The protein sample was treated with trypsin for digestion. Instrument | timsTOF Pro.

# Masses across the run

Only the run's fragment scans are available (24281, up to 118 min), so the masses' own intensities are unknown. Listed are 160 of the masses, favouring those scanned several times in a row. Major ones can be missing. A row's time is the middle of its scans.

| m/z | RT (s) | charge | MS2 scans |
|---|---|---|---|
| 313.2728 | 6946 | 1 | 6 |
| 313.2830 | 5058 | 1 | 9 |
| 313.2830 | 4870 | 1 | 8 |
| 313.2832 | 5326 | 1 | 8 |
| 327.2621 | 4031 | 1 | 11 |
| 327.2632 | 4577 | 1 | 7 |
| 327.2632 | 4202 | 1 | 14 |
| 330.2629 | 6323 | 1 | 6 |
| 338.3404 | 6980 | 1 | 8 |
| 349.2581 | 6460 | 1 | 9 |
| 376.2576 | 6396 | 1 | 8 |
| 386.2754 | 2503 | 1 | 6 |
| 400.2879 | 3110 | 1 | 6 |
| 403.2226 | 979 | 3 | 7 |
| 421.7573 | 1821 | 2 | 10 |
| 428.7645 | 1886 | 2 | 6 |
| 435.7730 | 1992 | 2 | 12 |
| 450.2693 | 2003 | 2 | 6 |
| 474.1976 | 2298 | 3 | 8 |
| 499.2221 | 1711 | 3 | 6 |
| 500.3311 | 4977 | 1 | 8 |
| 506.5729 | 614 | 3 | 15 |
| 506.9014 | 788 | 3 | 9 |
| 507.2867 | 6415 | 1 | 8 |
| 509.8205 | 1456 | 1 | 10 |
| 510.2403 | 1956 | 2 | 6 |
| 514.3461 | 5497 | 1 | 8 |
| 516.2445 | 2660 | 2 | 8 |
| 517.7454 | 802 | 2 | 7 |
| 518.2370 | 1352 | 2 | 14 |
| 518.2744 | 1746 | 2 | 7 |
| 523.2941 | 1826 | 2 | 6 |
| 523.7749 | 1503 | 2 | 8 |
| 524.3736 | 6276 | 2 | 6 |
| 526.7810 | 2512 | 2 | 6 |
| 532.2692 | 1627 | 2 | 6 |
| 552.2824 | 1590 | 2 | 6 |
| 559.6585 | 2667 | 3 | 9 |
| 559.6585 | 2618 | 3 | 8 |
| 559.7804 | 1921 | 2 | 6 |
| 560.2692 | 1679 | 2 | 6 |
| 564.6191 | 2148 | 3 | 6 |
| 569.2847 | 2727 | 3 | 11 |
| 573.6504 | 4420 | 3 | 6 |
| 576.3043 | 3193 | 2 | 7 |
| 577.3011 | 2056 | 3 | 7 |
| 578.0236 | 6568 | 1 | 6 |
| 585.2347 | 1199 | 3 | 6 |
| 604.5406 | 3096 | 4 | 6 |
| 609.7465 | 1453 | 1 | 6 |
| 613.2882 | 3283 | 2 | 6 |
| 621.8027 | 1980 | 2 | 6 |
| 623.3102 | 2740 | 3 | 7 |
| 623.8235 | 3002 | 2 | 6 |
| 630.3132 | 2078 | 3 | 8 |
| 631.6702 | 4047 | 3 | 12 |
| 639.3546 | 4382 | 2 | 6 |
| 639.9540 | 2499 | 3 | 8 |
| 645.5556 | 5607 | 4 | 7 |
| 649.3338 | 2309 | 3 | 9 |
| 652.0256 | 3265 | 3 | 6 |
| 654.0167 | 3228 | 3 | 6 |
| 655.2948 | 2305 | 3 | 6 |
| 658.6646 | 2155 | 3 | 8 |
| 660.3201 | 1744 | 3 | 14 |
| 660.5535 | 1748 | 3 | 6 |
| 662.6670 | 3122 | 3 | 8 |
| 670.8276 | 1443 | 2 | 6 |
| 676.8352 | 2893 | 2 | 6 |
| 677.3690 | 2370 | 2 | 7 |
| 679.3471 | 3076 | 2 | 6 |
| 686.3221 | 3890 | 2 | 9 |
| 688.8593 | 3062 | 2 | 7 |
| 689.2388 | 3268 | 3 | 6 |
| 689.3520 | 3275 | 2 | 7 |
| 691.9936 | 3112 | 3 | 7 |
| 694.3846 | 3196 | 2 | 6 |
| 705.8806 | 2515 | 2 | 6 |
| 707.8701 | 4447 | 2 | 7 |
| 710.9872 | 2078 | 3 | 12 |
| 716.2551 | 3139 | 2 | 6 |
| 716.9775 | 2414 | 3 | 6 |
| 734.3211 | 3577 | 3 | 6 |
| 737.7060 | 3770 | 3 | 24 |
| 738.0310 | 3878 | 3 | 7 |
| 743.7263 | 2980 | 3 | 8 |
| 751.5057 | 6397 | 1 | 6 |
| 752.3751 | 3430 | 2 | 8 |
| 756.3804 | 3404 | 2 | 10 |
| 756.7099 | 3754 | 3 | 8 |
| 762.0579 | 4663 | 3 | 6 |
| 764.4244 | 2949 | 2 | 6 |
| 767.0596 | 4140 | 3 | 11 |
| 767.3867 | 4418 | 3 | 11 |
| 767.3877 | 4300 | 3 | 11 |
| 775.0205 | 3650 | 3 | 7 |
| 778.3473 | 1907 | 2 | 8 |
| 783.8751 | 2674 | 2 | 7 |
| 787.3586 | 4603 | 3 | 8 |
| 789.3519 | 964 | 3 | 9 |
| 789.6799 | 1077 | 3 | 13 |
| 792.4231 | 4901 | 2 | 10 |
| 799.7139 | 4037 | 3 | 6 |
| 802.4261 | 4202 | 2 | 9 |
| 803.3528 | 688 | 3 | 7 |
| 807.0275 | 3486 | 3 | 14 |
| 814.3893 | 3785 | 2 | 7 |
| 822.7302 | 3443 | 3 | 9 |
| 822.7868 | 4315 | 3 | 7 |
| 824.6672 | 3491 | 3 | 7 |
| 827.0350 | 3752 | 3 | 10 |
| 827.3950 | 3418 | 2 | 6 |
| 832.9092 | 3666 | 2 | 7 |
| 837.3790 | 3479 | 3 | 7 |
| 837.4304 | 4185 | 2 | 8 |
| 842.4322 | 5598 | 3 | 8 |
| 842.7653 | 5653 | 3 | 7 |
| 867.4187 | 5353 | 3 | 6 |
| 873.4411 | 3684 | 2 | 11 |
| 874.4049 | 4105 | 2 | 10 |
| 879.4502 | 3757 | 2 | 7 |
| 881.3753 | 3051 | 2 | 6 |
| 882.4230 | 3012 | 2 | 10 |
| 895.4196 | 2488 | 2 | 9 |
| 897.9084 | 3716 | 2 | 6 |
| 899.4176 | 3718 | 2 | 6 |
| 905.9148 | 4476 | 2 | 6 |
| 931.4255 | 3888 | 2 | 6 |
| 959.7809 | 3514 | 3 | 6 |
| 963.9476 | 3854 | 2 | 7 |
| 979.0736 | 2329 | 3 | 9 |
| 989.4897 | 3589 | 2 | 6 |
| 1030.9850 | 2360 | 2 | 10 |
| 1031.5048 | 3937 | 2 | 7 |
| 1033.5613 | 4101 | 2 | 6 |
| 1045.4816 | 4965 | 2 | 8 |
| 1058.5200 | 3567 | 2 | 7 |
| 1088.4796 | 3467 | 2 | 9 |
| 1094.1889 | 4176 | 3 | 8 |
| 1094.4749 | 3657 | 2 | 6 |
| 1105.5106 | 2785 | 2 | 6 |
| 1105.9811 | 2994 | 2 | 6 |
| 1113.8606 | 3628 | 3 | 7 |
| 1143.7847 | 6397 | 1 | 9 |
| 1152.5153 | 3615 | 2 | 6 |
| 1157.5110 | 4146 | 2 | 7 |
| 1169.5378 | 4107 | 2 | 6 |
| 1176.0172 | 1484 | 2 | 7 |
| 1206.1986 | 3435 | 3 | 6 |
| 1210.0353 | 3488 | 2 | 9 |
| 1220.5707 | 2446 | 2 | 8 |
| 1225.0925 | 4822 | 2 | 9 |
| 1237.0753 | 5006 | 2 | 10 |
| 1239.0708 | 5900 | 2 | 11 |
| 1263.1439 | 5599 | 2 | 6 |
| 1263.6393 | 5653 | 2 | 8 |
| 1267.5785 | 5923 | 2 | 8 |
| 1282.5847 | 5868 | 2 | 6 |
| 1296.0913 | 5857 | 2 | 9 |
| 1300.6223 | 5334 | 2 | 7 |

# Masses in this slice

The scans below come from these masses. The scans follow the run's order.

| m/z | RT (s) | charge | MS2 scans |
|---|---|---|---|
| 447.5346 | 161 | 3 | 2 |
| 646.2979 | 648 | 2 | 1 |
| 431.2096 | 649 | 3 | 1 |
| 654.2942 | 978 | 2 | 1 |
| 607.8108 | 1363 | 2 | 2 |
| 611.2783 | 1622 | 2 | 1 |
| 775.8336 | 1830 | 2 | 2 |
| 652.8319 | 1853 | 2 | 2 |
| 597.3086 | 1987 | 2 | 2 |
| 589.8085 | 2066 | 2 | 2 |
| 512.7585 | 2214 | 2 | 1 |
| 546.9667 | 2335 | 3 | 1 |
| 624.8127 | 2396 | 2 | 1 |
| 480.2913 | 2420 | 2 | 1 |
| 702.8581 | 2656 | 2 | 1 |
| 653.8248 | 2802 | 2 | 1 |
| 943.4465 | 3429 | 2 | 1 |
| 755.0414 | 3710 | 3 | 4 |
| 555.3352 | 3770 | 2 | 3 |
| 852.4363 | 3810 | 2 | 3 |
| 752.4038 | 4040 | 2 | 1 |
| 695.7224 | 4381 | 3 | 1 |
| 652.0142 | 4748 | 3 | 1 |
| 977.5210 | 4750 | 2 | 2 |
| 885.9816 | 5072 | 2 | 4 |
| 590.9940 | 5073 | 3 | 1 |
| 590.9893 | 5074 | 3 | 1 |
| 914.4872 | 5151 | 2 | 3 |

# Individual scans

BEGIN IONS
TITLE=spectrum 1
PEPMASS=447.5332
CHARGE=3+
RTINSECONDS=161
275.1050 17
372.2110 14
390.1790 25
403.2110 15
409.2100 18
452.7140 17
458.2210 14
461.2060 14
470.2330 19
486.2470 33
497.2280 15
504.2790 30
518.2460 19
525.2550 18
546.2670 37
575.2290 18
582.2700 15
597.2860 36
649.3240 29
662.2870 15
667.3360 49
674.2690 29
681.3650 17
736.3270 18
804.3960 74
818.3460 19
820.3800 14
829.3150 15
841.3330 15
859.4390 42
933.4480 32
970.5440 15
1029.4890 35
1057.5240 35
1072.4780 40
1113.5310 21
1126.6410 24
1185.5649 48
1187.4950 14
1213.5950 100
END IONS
Fragment ions: 458.2210: y7-18^2 | 504.2790: y4 | 597.2860: y9^2 | 649.3240: y5-18 | 667.3360: y5 | 674.2690: b5 | 804.3960: y6 | 933.4480: y7 | 1029.4890: y8-17
Putative peptide: M[+15.9949]M[+15.9949]LEHYQQTK 0.99

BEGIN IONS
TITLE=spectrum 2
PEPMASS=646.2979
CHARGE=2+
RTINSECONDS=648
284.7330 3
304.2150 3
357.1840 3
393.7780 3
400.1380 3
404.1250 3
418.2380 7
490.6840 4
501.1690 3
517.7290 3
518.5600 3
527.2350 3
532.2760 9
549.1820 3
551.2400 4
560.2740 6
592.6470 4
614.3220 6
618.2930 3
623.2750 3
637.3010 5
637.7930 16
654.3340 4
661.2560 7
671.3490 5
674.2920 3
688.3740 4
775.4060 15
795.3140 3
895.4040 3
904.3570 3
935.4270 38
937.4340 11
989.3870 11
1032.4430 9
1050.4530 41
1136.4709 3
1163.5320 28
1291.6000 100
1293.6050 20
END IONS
Fragment ions: 357.1840: b4 | 418.2380: y3 | 532.2760: y4 | 614.3220: y5-17 | 637.3010: precursor-18^2 | 637.7930: precursor-17^2 | 661.2560: b7 | 671.3490: y6-17 | 688.3740: y6 | 775.4060: y7 | 935.4270: y8 | 989.3870: b10 | 1032.4430: y9-18 | 1050.4530: y9 | 1163.5320: y10 | 1291.6000: precursor
Putative peptide: GALDC[+57.0215]SGVNDRK 0.99

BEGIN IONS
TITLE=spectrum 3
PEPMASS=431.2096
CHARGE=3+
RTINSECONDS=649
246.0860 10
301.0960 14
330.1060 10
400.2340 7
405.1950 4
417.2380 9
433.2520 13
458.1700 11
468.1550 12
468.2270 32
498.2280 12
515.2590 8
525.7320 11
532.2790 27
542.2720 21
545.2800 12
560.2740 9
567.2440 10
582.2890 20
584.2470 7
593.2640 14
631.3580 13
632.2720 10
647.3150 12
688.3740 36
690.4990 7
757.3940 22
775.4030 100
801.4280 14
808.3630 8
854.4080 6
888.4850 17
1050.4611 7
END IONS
The same neutral mass as scan 2, at another charge and at about the same time. The peaks in common include scan 2's y4, y6, y7 and y9.
Fragment ions: 400.2340: y3-18 | 468.2270: y8^2 | 515.2590: y4-17 | 525.7320: y9^2 | 532.2790: y4 | 631.3580: y5 | 688.3740: y6 | 757.3940: y7-18 | 775.4030: y7 | 1050.4611: y9
Putative peptide: GALDC[+57.0215]SGVNDRK 0.99

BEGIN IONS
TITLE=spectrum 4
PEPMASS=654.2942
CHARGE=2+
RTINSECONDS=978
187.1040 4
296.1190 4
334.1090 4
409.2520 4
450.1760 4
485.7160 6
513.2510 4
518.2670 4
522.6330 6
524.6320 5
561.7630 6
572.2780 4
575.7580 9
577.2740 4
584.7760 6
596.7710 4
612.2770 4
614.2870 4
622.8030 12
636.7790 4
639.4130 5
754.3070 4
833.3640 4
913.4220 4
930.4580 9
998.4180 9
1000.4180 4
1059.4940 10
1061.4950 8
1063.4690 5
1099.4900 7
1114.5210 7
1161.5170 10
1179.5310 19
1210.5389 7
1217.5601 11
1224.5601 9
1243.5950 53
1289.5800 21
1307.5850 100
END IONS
Fragment ions: 450.1760: b7^2 | 572.2780: y9-17^2 | 913.4220: y7-17 | 930.4580: y7 | 998.4180: b8 | 1059.4940: y8 | 1307.5850: precursor
Putative peptide: M[+15.9949]TESYRDVYK 0.70; alternatively anything else 0.30

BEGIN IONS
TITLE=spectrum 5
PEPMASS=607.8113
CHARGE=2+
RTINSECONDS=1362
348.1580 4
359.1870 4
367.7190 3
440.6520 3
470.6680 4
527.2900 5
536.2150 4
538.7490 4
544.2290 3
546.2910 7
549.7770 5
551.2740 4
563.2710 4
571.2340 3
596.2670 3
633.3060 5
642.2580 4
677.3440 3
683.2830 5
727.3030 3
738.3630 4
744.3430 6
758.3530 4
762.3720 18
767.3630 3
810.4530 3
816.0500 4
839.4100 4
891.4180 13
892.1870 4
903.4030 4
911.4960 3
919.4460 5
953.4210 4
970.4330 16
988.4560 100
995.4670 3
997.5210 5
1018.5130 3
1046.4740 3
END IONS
Fragment ions: 546.2910: y5 | 551.2740: y10^2 | 744.3430: y7-18 | 762.3720: y7 | 891.4180: y8 | 970.4330: y9-18 | 988.4560: y9
Putative peptide: LIPESEQATAR 0.90

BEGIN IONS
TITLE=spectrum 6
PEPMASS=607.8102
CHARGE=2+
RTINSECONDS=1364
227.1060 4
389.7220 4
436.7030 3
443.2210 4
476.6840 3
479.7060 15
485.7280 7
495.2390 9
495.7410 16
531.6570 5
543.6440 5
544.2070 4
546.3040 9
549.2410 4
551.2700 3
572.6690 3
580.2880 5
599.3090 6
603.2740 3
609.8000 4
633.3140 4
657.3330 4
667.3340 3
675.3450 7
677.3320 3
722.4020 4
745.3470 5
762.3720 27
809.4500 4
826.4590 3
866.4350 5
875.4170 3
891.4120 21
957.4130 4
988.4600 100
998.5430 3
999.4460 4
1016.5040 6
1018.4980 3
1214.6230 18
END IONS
The same precursor as scan 5 and at about the same time. Recurring here: that scan's y5, y7, y8, y9 and y10^2.
Fragment ions: 485.7280: y9-18^2 | 546.3040: y5 | 551.2700: y10^2 | 599.3090: precursor-17^2 | 657.3330: y6-18 | 675.3450: y6 | 745.3470: y7-17 | 762.3720: y7 | 891.4120: y8 | 988.4600: y9
Putative peptide: LIPESEQATAR 0.90

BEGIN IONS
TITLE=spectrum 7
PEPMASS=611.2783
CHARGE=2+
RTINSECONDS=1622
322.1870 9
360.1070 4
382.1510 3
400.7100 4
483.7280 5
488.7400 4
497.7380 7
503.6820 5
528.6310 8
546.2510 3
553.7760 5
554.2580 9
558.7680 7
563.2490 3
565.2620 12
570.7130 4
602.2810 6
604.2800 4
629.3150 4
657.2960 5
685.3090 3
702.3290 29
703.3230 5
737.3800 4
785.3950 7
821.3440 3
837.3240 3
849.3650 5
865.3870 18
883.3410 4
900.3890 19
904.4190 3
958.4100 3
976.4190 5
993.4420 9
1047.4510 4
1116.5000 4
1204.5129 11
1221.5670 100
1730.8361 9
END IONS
Fragment ions: 322.1870: y2 | 553.7760: y8^2 | 565.2620: y4 | 602.2810: precursor-18^2 | 657.2960: b5 | 685.3090: y5-17 | 702.3290: y5 | 865.3870: y6 | 883.3410: b7-17 | 900.3890: b7 | 976.4190: y7-17 | 993.4420: y7 | 1047.4510: b8 | 1221.5670: precursor
Putative peptide: DLQYHQDFR 0.99

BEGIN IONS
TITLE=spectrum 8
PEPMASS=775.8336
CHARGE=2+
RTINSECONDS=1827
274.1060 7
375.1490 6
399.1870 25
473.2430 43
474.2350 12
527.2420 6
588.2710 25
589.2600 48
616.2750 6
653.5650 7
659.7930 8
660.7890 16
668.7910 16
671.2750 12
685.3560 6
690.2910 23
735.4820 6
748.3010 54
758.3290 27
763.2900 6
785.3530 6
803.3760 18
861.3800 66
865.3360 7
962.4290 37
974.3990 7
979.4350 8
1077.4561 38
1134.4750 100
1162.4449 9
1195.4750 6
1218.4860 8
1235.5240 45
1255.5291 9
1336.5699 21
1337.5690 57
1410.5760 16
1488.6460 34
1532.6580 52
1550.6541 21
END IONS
Fragment ions: 375.1490: int TTGD | 399.1870: b4-18 | 473.2430: y4 | 588.2710: y5 | 659.7930: y12-18^2 | 668.7910: y12^2 | 690.2910: b7 | 748.3010: y6 | 785.3530: b8-18 | 803.3760: b8 | 861.3800: y7 | 962.4290: y8 | 1077.4561: y9 | 1134.4750: y10 | 1218.4860: y11-17 | 1235.5240: y11 | 1336.5699: y12
Putative peptide: DVTTGDTLC[+57.0215]DPNSR 0.99

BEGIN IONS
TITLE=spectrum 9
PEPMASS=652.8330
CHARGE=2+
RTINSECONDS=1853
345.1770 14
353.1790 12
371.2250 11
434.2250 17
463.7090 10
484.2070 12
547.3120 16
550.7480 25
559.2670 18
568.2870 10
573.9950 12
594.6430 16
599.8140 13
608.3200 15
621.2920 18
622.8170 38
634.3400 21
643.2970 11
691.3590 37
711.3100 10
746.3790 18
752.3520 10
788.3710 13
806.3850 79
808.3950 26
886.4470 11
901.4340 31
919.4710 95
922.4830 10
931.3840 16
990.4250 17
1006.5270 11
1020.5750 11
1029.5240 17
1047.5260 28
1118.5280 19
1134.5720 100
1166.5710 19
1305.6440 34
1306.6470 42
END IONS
Fragment ions: 345.1770: int GSLS | 434.2250: y4 | 547.3120: y5 | 559.2670: y11-17^2 | 608.3200: y12-18^2 | 634.3400: y6 | 691.3590: y7 | 788.3710: y8-18 | 806.3850: y8 | 919.4710: y9 | 1029.5240: y10-18 | 1047.5260: y10 | 1134.5720: y11
Putative peptide: AVSQIDGSLSEAK 0.99

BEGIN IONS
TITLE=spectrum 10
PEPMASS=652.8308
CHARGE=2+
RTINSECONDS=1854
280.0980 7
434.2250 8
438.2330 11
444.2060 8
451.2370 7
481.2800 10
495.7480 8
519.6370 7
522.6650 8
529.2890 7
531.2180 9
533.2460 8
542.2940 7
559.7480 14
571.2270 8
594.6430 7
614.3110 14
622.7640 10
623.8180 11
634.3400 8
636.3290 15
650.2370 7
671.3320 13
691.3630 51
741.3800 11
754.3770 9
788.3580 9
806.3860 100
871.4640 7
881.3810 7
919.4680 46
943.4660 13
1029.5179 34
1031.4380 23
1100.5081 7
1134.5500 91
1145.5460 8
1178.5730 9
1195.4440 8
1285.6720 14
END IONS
The same precursor as scan 9 and at about the same time. The peaks in common include scan 9's y4, y6, y7, y8, y9 and y11.
Fragment ions: 434.2250: y4 | 444.2060: int SQID | 451.2370: y9-18^2 | 481.2800: b5-18 | 529.2890: y5-18 | 614.3110: b6 | 634.3400: y6 | 671.3320: b7 | 691.3630: y7 | 806.3860: y8 | 871.4640: b9 | 919.4680: y9 | 1029.5179: y10-18 | 1134.5500: y11
Putative peptide: AVSQIDGSLSEAK 0.99

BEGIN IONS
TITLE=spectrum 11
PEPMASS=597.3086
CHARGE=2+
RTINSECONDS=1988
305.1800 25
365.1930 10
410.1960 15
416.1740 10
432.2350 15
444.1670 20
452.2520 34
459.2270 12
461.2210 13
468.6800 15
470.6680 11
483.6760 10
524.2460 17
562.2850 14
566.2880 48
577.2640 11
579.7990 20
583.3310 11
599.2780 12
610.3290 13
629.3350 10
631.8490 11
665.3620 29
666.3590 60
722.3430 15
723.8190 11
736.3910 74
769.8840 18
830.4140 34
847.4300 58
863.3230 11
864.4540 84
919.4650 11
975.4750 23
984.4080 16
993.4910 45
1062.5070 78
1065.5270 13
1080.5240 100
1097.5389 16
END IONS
Fragment ions: 305.1800: y3 | 416.1740: int SEQA | 452.2520: y4 | 566.2880: y5 | 665.3620: y6 | 736.3910: y7 | 847.4300: y8-17 | 864.4540: y8 | 975.4750: y9-18 | 993.4910: y9 | 1062.5070: y10-18 | 1080.5240: y10
Putative peptide: ISEQAVNFTGK 0.99

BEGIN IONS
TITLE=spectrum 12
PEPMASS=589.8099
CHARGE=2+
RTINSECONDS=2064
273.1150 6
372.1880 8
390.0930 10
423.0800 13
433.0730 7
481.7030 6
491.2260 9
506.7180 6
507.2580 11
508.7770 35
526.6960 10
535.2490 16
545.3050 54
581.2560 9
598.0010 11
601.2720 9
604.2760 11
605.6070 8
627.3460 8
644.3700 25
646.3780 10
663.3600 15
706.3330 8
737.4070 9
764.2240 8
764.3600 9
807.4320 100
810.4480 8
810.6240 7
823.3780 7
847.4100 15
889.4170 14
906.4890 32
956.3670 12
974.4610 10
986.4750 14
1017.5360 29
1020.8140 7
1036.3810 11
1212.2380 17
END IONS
Fragment ions: 273.1150: b3 | 372.1880: b4 | 507.2580: a5 | 508.7770: y9-18^2 | 535.2490: b5 | 545.3050: y5 | 627.3460: y6-17 | 644.3700: y6 | 807.4320: y7 | 906.4890: y8 | 986.4750: b10-18 | 1017.5360: y9-17
Putative peptide: GSQVYVEGALR 0.90

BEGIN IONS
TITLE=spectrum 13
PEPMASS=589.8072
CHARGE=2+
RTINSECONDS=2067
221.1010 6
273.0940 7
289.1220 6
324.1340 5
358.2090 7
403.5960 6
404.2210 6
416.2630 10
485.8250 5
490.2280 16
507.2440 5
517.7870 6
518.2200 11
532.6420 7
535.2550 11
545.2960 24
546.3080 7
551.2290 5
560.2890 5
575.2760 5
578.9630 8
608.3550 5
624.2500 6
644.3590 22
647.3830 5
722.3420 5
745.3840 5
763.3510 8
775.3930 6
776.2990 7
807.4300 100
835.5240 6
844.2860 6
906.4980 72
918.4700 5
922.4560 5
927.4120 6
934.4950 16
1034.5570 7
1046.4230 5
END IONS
The same precursor as scan 12 and at about the same time. Recurring here: scan 12's b5, y5, y6, y7 and y8.
Fragment ions: 404.2210: y7^2 | 416.2630: y4 | 517.7870: y9^2 | 518.2200: b5-17 | 535.2550: b5 | 545.2960: y5 | 644.3590: y6 | 763.3510: b7 | 807.4300: y7 | 906.4980: y8 | 1034.5570: y9
Putative peptide: GSQVYVEGALR 0.99

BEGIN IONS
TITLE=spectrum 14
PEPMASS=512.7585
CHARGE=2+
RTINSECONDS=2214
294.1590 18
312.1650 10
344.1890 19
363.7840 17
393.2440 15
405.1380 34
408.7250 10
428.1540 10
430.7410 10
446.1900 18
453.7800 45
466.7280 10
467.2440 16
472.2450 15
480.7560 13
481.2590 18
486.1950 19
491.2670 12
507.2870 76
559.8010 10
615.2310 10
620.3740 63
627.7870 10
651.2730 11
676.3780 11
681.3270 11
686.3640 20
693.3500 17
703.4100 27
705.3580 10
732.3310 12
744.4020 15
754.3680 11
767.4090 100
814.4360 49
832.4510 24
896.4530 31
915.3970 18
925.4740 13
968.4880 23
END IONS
Fragment ions: 393.2440: y3 | 405.1380: b4 | 480.7560: precursor-64^2 | 507.2870: y4 | 615.2310: b6-17 | 620.3740: y5 | 703.4100: y6-64 | 767.4090: y6 | 832.4510: y7-64 | 896.4530: y7
Putative peptide: GAEM[+15.9949]INVFK 0.99

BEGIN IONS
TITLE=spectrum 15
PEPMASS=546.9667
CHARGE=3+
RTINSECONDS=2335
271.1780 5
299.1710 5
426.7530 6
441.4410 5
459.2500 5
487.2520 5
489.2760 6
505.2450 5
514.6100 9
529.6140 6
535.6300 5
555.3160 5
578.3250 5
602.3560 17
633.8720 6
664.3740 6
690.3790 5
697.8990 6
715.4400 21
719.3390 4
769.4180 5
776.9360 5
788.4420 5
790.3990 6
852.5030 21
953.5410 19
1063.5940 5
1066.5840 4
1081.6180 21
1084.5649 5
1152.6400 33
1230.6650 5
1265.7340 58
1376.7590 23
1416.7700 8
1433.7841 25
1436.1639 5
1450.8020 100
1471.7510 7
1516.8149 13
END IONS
Fragment ions: 299.1710: int GQL | 426.7530: y7^2 | 459.2500: a5 | 487.2520: b5 | 489.2760: y4 | 602.3560: y5 | 715.4400: y6 | 852.5030: y7 | 953.5410: y8 | 1063.5940: y9-18 | 1081.6180: y9 | 1152.6400: y10 | 1265.7340: y11 | 1376.7590: y12-17 | 1433.7841: y13-17 | 1450.8020: y13
Putative peptide: STGQLAQTHLLSQVR 0.99

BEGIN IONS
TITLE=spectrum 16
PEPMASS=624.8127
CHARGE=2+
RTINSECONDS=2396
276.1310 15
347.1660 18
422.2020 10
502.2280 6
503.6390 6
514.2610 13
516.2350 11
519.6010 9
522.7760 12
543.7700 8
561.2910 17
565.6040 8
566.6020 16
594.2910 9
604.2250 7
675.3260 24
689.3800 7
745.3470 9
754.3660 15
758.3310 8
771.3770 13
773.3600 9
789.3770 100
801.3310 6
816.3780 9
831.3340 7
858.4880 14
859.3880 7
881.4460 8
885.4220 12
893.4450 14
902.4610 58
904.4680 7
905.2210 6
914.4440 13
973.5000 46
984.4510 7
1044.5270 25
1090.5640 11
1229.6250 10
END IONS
Fragment ions: 276.1310: b3 | 347.1660: b4 | 514.2610: y10-17^2 | 522.7760: y10^2 | 561.2910: y5 | 675.3260: y6 | 771.3770: y7-18 | 789.3770: y7 | 885.4220: y8-17 | 902.4610: y8 | 973.5000: y9 | 1044.5270: y10
Putative peptide: GFAAINNDGTLR 0.90

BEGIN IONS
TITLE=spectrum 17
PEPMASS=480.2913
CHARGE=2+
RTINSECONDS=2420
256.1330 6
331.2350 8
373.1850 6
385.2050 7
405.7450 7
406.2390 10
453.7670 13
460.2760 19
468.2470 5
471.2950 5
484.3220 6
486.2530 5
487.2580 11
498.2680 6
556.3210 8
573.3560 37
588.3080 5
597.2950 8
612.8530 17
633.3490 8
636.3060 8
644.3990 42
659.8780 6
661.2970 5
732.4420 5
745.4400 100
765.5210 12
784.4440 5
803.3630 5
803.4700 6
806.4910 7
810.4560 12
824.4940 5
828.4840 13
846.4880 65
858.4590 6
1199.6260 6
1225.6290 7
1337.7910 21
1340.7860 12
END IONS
Fragment ions: 331.2350: y3 | 385.2050: int AIEA | 460.2760: y4 | 471.2950: precursor-18^2 | 573.3560: y5 | 644.3990: y6 | 745.4400: y7 | 828.4840: y8-18 | 846.4880: y8
Putative peptide: LTTAIEALK 0.99

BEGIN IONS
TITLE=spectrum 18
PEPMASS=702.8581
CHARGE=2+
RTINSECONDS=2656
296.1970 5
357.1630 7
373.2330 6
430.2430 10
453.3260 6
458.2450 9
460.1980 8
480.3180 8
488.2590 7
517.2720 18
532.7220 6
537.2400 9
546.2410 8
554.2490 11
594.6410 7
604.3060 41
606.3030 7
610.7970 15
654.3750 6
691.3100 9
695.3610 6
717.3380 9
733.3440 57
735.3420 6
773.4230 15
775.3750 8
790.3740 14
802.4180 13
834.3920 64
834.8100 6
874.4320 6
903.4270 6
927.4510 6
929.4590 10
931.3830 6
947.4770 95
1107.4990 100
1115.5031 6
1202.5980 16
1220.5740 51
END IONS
Fragment ions: 430.2430: a4 | 458.2450: b4 | 517.2720: y5 | 554.2490: y10^2 | 604.3060: y6 | 610.7970: y11^2 | 654.3750: b6-18 | 733.3440: y7 | 834.3920: y8 | 927.4510: b9-18 | 929.4590: y9-18 | 947.4770: y9 | 1107.4990: y10 | 1202.5980: y11-18 | 1220.5740: y11
Putative peptide: AIIC[+57.0215]LTESGSTPR 0.99

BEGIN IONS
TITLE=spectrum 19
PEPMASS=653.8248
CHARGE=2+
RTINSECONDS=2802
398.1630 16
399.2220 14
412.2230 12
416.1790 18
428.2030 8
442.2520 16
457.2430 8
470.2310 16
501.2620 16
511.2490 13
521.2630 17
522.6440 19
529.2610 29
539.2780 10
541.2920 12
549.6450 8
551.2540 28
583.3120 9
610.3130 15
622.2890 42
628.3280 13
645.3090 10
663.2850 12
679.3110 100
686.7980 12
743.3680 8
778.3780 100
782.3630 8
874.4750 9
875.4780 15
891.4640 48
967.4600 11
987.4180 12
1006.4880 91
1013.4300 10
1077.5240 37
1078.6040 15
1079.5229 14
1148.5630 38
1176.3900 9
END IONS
Fragment ions: 398.1630: b5-18 | 399.2220: int ADLV | 416.1790: b5 | 501.2620: a6 | 511.2490: b6-18 | 529.2610: b6 | 551.2540: y4 | 610.3130: y12^2 | 622.2890: y5 | 628.3280: b7 | 645.3090: precursor-17^2 | 679.3110: y6 | 778.3780: y7 | 891.4640: y8 | 1006.4880: y9 | 1077.5240: y10 | 1148.5630: y11
Putative peptide: SAAADLVGADNFR 0.99

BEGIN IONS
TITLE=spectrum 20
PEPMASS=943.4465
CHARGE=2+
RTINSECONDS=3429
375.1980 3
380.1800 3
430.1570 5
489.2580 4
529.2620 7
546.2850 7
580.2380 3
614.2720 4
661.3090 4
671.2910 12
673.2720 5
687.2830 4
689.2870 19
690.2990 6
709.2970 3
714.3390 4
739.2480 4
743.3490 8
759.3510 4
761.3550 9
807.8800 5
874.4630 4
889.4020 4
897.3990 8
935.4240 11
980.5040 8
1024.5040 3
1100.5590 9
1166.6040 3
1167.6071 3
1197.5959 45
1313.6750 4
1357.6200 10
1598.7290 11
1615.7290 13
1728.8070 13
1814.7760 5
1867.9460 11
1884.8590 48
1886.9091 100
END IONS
Fragment ions: 375.1980: y3 | 529.2620: b5 | 671.2910: b6-18 | 689.2870: b6 | 743.3490: y13^2 | 807.8800: y14^2 | 874.4630: y8 | 1100.5590: y10 | 1197.5959: y11 | 1357.6200: y12
Putative peptide: SALEQC[+57.0215]PPELASDIAER 0.90

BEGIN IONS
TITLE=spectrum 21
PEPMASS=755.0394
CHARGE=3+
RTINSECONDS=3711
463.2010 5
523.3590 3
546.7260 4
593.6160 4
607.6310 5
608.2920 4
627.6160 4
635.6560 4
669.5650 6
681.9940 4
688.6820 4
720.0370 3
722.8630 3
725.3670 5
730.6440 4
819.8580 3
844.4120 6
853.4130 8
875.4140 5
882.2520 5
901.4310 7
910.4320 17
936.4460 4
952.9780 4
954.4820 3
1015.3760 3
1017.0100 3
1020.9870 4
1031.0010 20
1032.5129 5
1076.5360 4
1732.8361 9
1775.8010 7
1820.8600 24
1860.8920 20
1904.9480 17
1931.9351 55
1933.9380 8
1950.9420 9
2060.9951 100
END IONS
Fragment ions: -
Putative peptide: unknown

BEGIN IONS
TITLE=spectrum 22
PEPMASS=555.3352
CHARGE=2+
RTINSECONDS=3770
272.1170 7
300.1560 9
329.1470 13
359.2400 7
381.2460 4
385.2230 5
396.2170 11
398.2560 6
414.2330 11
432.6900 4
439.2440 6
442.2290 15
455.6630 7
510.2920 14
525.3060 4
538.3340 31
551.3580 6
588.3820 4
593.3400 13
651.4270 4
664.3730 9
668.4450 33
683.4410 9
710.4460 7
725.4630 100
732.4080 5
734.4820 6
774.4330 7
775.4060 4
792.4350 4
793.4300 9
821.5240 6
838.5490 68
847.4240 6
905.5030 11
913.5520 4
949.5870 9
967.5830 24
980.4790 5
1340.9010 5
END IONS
Fragment ions: 300.1560: int ELG | 359.2400: y3 | 381.2460: int LGLP | 414.2330: a5 | 442.2290: b5 | 538.3340: y5-17 | 668.4450: y6 | 725.4630: y7 | 821.5240: y8-17 | 838.5490: y8 | 949.5870: y9-18 | 967.5830: y9
Putative peptide: AAELGLPVLAR 0.99

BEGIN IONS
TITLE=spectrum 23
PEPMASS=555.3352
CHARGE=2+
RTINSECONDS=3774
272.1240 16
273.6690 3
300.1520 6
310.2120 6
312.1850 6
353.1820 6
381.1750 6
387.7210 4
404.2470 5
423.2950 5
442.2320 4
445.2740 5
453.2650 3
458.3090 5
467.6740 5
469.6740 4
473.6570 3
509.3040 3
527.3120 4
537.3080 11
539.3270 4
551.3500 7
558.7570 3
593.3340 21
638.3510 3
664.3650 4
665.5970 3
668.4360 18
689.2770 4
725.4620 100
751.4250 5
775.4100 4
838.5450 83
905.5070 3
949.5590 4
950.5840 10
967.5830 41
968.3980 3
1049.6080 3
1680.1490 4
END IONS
Same precursor as scan 22 and at about the same time. The peaks in common include that scan's b5, y6, y7, y8 and y9.
Fragment ions: 272.1240: b3 | 300.1520: int ELG | 310.2120: int LPV | 423.2950: int LPVL | 442.2320: b5 | 458.3090: y4 | 537.3080: b6-18 | 668.4360: y6 | 725.4620: y7 | 751.4250: b8 | 838.5450: y8 | 949.5590: y9-18 | 950.5840: y9-17 | 967.5830: y9
Putative peptide: AAELGLPVLAR 0.99

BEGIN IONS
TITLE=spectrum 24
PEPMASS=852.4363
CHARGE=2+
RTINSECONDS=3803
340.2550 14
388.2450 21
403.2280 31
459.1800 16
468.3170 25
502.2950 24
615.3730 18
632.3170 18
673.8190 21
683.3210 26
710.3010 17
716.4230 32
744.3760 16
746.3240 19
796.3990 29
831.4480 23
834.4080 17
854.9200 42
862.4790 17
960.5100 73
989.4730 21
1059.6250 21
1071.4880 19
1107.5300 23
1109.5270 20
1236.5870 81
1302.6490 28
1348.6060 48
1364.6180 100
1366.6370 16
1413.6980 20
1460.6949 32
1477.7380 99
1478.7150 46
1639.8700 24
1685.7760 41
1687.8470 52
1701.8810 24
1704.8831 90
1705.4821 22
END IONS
Fragment ions: 340.2550: b3 | 403.2280: y3 | 468.3170: b4 | 502.2950: y4 | 615.3730: y5 | 673.8190: y11-18^2 | 716.4230: y6 | 831.4480: y7 | 960.5100: y8 | 1071.4880: b9-18 | 1107.5300: y9 | 1236.5870: y10 | 1364.6180: y11 | 1413.6980: b12-17 | 1460.6949: y12-17 | 1477.7380: y12
Putative peptide: LIIQEM[+15.9949]EDTLVEVR 0.99

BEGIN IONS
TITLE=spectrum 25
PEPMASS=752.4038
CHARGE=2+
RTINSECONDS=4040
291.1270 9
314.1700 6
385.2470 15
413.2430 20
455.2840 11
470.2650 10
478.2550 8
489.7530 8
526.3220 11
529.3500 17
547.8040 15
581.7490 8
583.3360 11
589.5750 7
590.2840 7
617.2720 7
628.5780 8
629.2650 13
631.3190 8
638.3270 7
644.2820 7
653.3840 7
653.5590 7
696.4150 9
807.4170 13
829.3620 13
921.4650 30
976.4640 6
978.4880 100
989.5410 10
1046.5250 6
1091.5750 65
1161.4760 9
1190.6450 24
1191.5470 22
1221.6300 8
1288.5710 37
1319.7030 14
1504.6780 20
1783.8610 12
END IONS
Fragment ions: 413.2430: b4 | 455.2840: int IDLL | 489.7530: y9^2 | 526.3220: b5 | 583.3360: b6 | 921.4650: y8 | 978.4880: y9 | 1091.5750: y10 | 1319.7030: y12
Putative peptide: AIDLLGYTPNLSAR 0.60; alternatively anything else 0.40

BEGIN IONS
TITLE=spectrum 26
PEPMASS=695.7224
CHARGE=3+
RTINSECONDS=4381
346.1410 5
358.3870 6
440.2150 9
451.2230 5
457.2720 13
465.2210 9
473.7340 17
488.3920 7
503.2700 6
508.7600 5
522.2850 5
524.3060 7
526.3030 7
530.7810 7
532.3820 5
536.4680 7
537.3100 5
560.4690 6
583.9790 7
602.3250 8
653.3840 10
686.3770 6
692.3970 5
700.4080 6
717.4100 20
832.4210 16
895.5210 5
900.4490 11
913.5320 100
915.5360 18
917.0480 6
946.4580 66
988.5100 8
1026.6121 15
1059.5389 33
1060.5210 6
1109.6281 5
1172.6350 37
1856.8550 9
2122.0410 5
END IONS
Fragment ions: 457.2720: y7^2 | 895.5210: y7-18 | 913.5320: y7 | 946.4580: b8 | 1026.6121: y8 | 1059.5389: b9 | 1172.6350: b10
Putative peptide: DNVQTFQLLLPEDRRLK 0.60; alternatively anything else 0.40

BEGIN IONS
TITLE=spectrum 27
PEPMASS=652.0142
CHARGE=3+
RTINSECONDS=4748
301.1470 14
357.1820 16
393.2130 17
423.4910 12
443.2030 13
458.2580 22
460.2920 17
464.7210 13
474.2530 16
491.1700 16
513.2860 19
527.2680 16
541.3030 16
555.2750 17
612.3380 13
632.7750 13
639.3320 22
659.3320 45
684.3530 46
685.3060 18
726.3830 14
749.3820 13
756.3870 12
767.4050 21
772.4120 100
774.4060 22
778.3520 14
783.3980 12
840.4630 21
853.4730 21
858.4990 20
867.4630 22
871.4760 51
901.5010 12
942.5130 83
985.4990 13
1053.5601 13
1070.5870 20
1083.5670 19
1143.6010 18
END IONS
Fragment ions: 301.1470: int TQA | 458.2580: y4 | 555.2750: y5-17 | 659.3320: y6 | 684.3530: b6 | 772.4120: y7 | 853.4730: y8-18 | 867.4630: b8-17 | 871.4760: y8 | 942.5130: y9 | 1053.5601: y10-17 | 1070.5870: y10 | 1083.5670: b10
Putative peptide: VELDQVVTQAVLSNPDVK 0.90

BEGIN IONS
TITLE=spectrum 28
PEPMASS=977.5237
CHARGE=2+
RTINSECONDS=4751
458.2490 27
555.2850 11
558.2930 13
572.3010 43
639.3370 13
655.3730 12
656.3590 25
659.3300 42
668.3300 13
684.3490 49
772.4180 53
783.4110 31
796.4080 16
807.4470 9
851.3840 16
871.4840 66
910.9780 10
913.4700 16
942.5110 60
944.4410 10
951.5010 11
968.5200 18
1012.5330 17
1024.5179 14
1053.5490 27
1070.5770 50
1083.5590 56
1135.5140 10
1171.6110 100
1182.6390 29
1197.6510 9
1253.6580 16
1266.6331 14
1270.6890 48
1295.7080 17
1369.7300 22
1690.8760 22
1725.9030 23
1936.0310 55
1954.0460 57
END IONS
The same neutral mass as scan 27, in a different charge state and at about the same time. Recurring here: that scan's b6, b10, y4, y6, y7, y8, y9 and y10.
Fragment ions: 458.2490: y4 | 555.2850: y5-17 | 572.3010: y5 | 656.3590: a6 | 659.3300: y6 | 684.3490: b6 | 772.4180: y7 | 783.4110: b7 | 871.4840: y8 | 942.5110: y9 | 968.5200: precursor-18^2 | 1012.5330: b9 | 1053.5490: y10-17 | 1070.5770: y10 | 1083.5590: b10 | 1171.6110: y11 | 1182.6390: b11 | 1253.6580: y12-17 | 1270.6890: y12 | 1295.7080: b12 | 1369.7300: y13 | 1690.8760: b16-18 | 1725.9030: y16
Putative peptide: VELDQVVTQAVLSNPDVK 0.90

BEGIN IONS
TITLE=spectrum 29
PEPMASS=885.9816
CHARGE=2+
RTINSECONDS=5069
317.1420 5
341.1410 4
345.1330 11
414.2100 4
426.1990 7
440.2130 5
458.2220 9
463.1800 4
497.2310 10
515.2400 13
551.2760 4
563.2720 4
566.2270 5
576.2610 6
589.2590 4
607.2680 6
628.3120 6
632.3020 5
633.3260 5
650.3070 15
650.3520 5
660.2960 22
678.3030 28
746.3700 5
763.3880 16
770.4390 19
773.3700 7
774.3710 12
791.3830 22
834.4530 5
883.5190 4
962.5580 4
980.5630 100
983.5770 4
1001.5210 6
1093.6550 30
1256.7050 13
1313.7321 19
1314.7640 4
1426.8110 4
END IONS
Fragment ions: 317.1420: a4 | 341.1410: int PEN | 345.1330: b4 | 440.2130: b5-18 | 458.2220: b5 | 497.2310: b6-18 | 515.2400: b6 | 551.2760: int PLPEN | 650.3070: a7 | 660.2960: b7-18 | 678.3030: b7 | 763.3880: a8 | 770.4390: y7 | 773.3700: b8-18 | 791.3830: b8 | 883.5190: y8 | 962.5580: y9-18 | 980.5630: y9 | 1001.5210: b10 | 1093.6550: y10 | 1256.7050: y11 | 1313.7321: y12 | 1426.8110: y13
Putative peptide: SADALGYIPLPENVIAK 0.90

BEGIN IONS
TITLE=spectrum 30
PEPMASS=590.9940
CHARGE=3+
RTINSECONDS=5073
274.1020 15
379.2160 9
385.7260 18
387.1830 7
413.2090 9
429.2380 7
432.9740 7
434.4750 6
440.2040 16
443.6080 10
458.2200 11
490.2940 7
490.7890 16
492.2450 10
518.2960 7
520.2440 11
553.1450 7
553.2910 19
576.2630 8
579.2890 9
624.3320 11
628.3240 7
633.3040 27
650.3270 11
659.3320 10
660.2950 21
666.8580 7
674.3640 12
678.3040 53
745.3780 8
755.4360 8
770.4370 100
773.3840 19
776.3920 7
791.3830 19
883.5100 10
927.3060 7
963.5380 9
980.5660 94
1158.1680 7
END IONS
Same neutral mass as scan 29, at another charge and at about the same time. The peaks in common include that scan's b5, b7, b8, y7, y8 and y9.
Fragment ions: 274.1020: b3 | 385.7260: y7^2 | 440.2040: b5-18 | 458.2200: b5 | 490.7890: y9^2 | 553.2910: int PENVI | 624.3320: int PENVIA | 660.2950: b7-18 | 678.3040: b7 | 770.4370: y7 | 773.3840: b8-18 | 791.3830: b8 | 883.5100: y8 | 963.5380: y9-17 | 980.5660: y9
Putative peptide: SADALGYIPLPENVIAK 0.90

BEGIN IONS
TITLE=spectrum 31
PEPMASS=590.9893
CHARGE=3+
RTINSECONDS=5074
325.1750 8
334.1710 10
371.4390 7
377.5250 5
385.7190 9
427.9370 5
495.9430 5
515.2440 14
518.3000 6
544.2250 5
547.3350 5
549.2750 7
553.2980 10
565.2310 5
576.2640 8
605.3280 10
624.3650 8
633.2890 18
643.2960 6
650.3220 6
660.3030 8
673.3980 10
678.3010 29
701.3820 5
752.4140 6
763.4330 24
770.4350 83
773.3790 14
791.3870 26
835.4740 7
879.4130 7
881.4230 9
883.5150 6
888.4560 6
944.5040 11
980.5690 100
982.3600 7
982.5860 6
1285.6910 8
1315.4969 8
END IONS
The same neutral mass as scan 29, at another charge and at about the same time. Shared peaks include scan 29's b6, b7, b8, y7, y8 and y9.
Fragment ions: 334.1710: int LGY | 385.7190: y7^2 | 515.2440: b6 | 547.3350: y10^2 | 553.2980: int PENVI | 660.3030: b7-18 | 673.3980: y6 | 678.3010: b7 | 752.4140: y7-18 | 770.4350: y7 | 773.3790: b8-18 | 791.3870: b8 | 883.5150: y8 | 888.4560: b9 | 980.5690: y9
Putative peptide: SADALGYIPLPENVIAK 0.90

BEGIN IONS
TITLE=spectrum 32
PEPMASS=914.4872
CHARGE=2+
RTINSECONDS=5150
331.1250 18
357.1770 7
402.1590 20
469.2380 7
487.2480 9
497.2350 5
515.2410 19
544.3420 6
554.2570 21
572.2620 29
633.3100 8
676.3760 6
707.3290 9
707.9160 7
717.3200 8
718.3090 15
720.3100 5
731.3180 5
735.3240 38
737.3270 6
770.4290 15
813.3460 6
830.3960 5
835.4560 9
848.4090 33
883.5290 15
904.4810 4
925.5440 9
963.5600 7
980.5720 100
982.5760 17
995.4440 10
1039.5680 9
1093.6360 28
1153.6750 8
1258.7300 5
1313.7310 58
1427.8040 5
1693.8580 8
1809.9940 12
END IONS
Fragment ions: 331.1250: b3 | 357.1770: int DALG | 402.1590: b4 | 487.2480: a5 | 497.2350: b5-18 | 515.2410: b5 | 544.3420: y5 | 554.2570: b6-18 | 572.2620: b6 | 707.3290: a7 | 717.3200: b7-18 | 735.3240: b7 | 770.4290: y7 | 830.3960: b8-18 | 848.4090: b8 | 883.5290: y8 | 980.5720: y9 | 1313.7310: y12
Putative peptide: [+57.0215]-SADALGYIPLPENVIAK 0.40; alternatively SAD[+57.0215]ALGYIPLPENVIAK 0.30; alternatively anything else 0.30

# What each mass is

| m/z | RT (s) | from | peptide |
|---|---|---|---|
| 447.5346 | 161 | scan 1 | M[+15.9949]M[+15.9949]LEHYQQTK |
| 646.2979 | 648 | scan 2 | GALDC[+57.0215]SGVNDRK |
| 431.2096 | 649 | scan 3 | GALDC[+57.0215]SGVNDRK |
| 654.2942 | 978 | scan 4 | M[+15.9949]TESYRDVYK (uncertain) |
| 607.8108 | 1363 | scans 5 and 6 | LIPESEQATAR |
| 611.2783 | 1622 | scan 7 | DLQYHQDFR |
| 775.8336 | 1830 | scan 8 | DVTTGDTLC[+57.0215]DPNSR |
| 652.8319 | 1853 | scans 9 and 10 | AVSQIDGSLSEAK |
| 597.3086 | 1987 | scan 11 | ISEQAVNFTGK |
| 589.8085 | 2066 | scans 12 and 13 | GSQVYVEGALR |
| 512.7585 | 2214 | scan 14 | GAEM[+15.9949]INVFK |
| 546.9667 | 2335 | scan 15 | STGQLAQTHLLSQVR |
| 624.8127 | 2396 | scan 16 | GFAAINNDGTLR |
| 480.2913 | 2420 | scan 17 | LTTAIEALK |
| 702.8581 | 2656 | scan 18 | AIIC[+57.0215]LTESGSTPR |
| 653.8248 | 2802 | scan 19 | SAAADLVGADNFR |
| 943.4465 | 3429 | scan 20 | SALEQC[+57.0215]PPELASDIAER |
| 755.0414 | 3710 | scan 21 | unlabelled |
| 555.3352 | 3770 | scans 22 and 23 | AAELGLPVLAR |
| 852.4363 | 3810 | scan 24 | LIIQEM[+15.9949]EDTLVEVR |
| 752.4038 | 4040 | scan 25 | AIDLLGYTPNLSAR (uncertain) |
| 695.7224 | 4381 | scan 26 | DNVQTFQLLLPEDRRLK (uncertain) |
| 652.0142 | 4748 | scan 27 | VELDQVVTQAVLSNPDVK |
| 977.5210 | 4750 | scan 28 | VELDQVVTQAVLSNPDVK |
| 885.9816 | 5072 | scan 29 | SADALGYIPLPENVIAK |
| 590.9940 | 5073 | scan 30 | SADALGYIPLPENVIAK |
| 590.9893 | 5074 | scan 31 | SADALGYIPLPENVIAK |
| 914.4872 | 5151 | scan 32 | [+57.0215]-SADALGYIPLPENVIAK (only a guess) |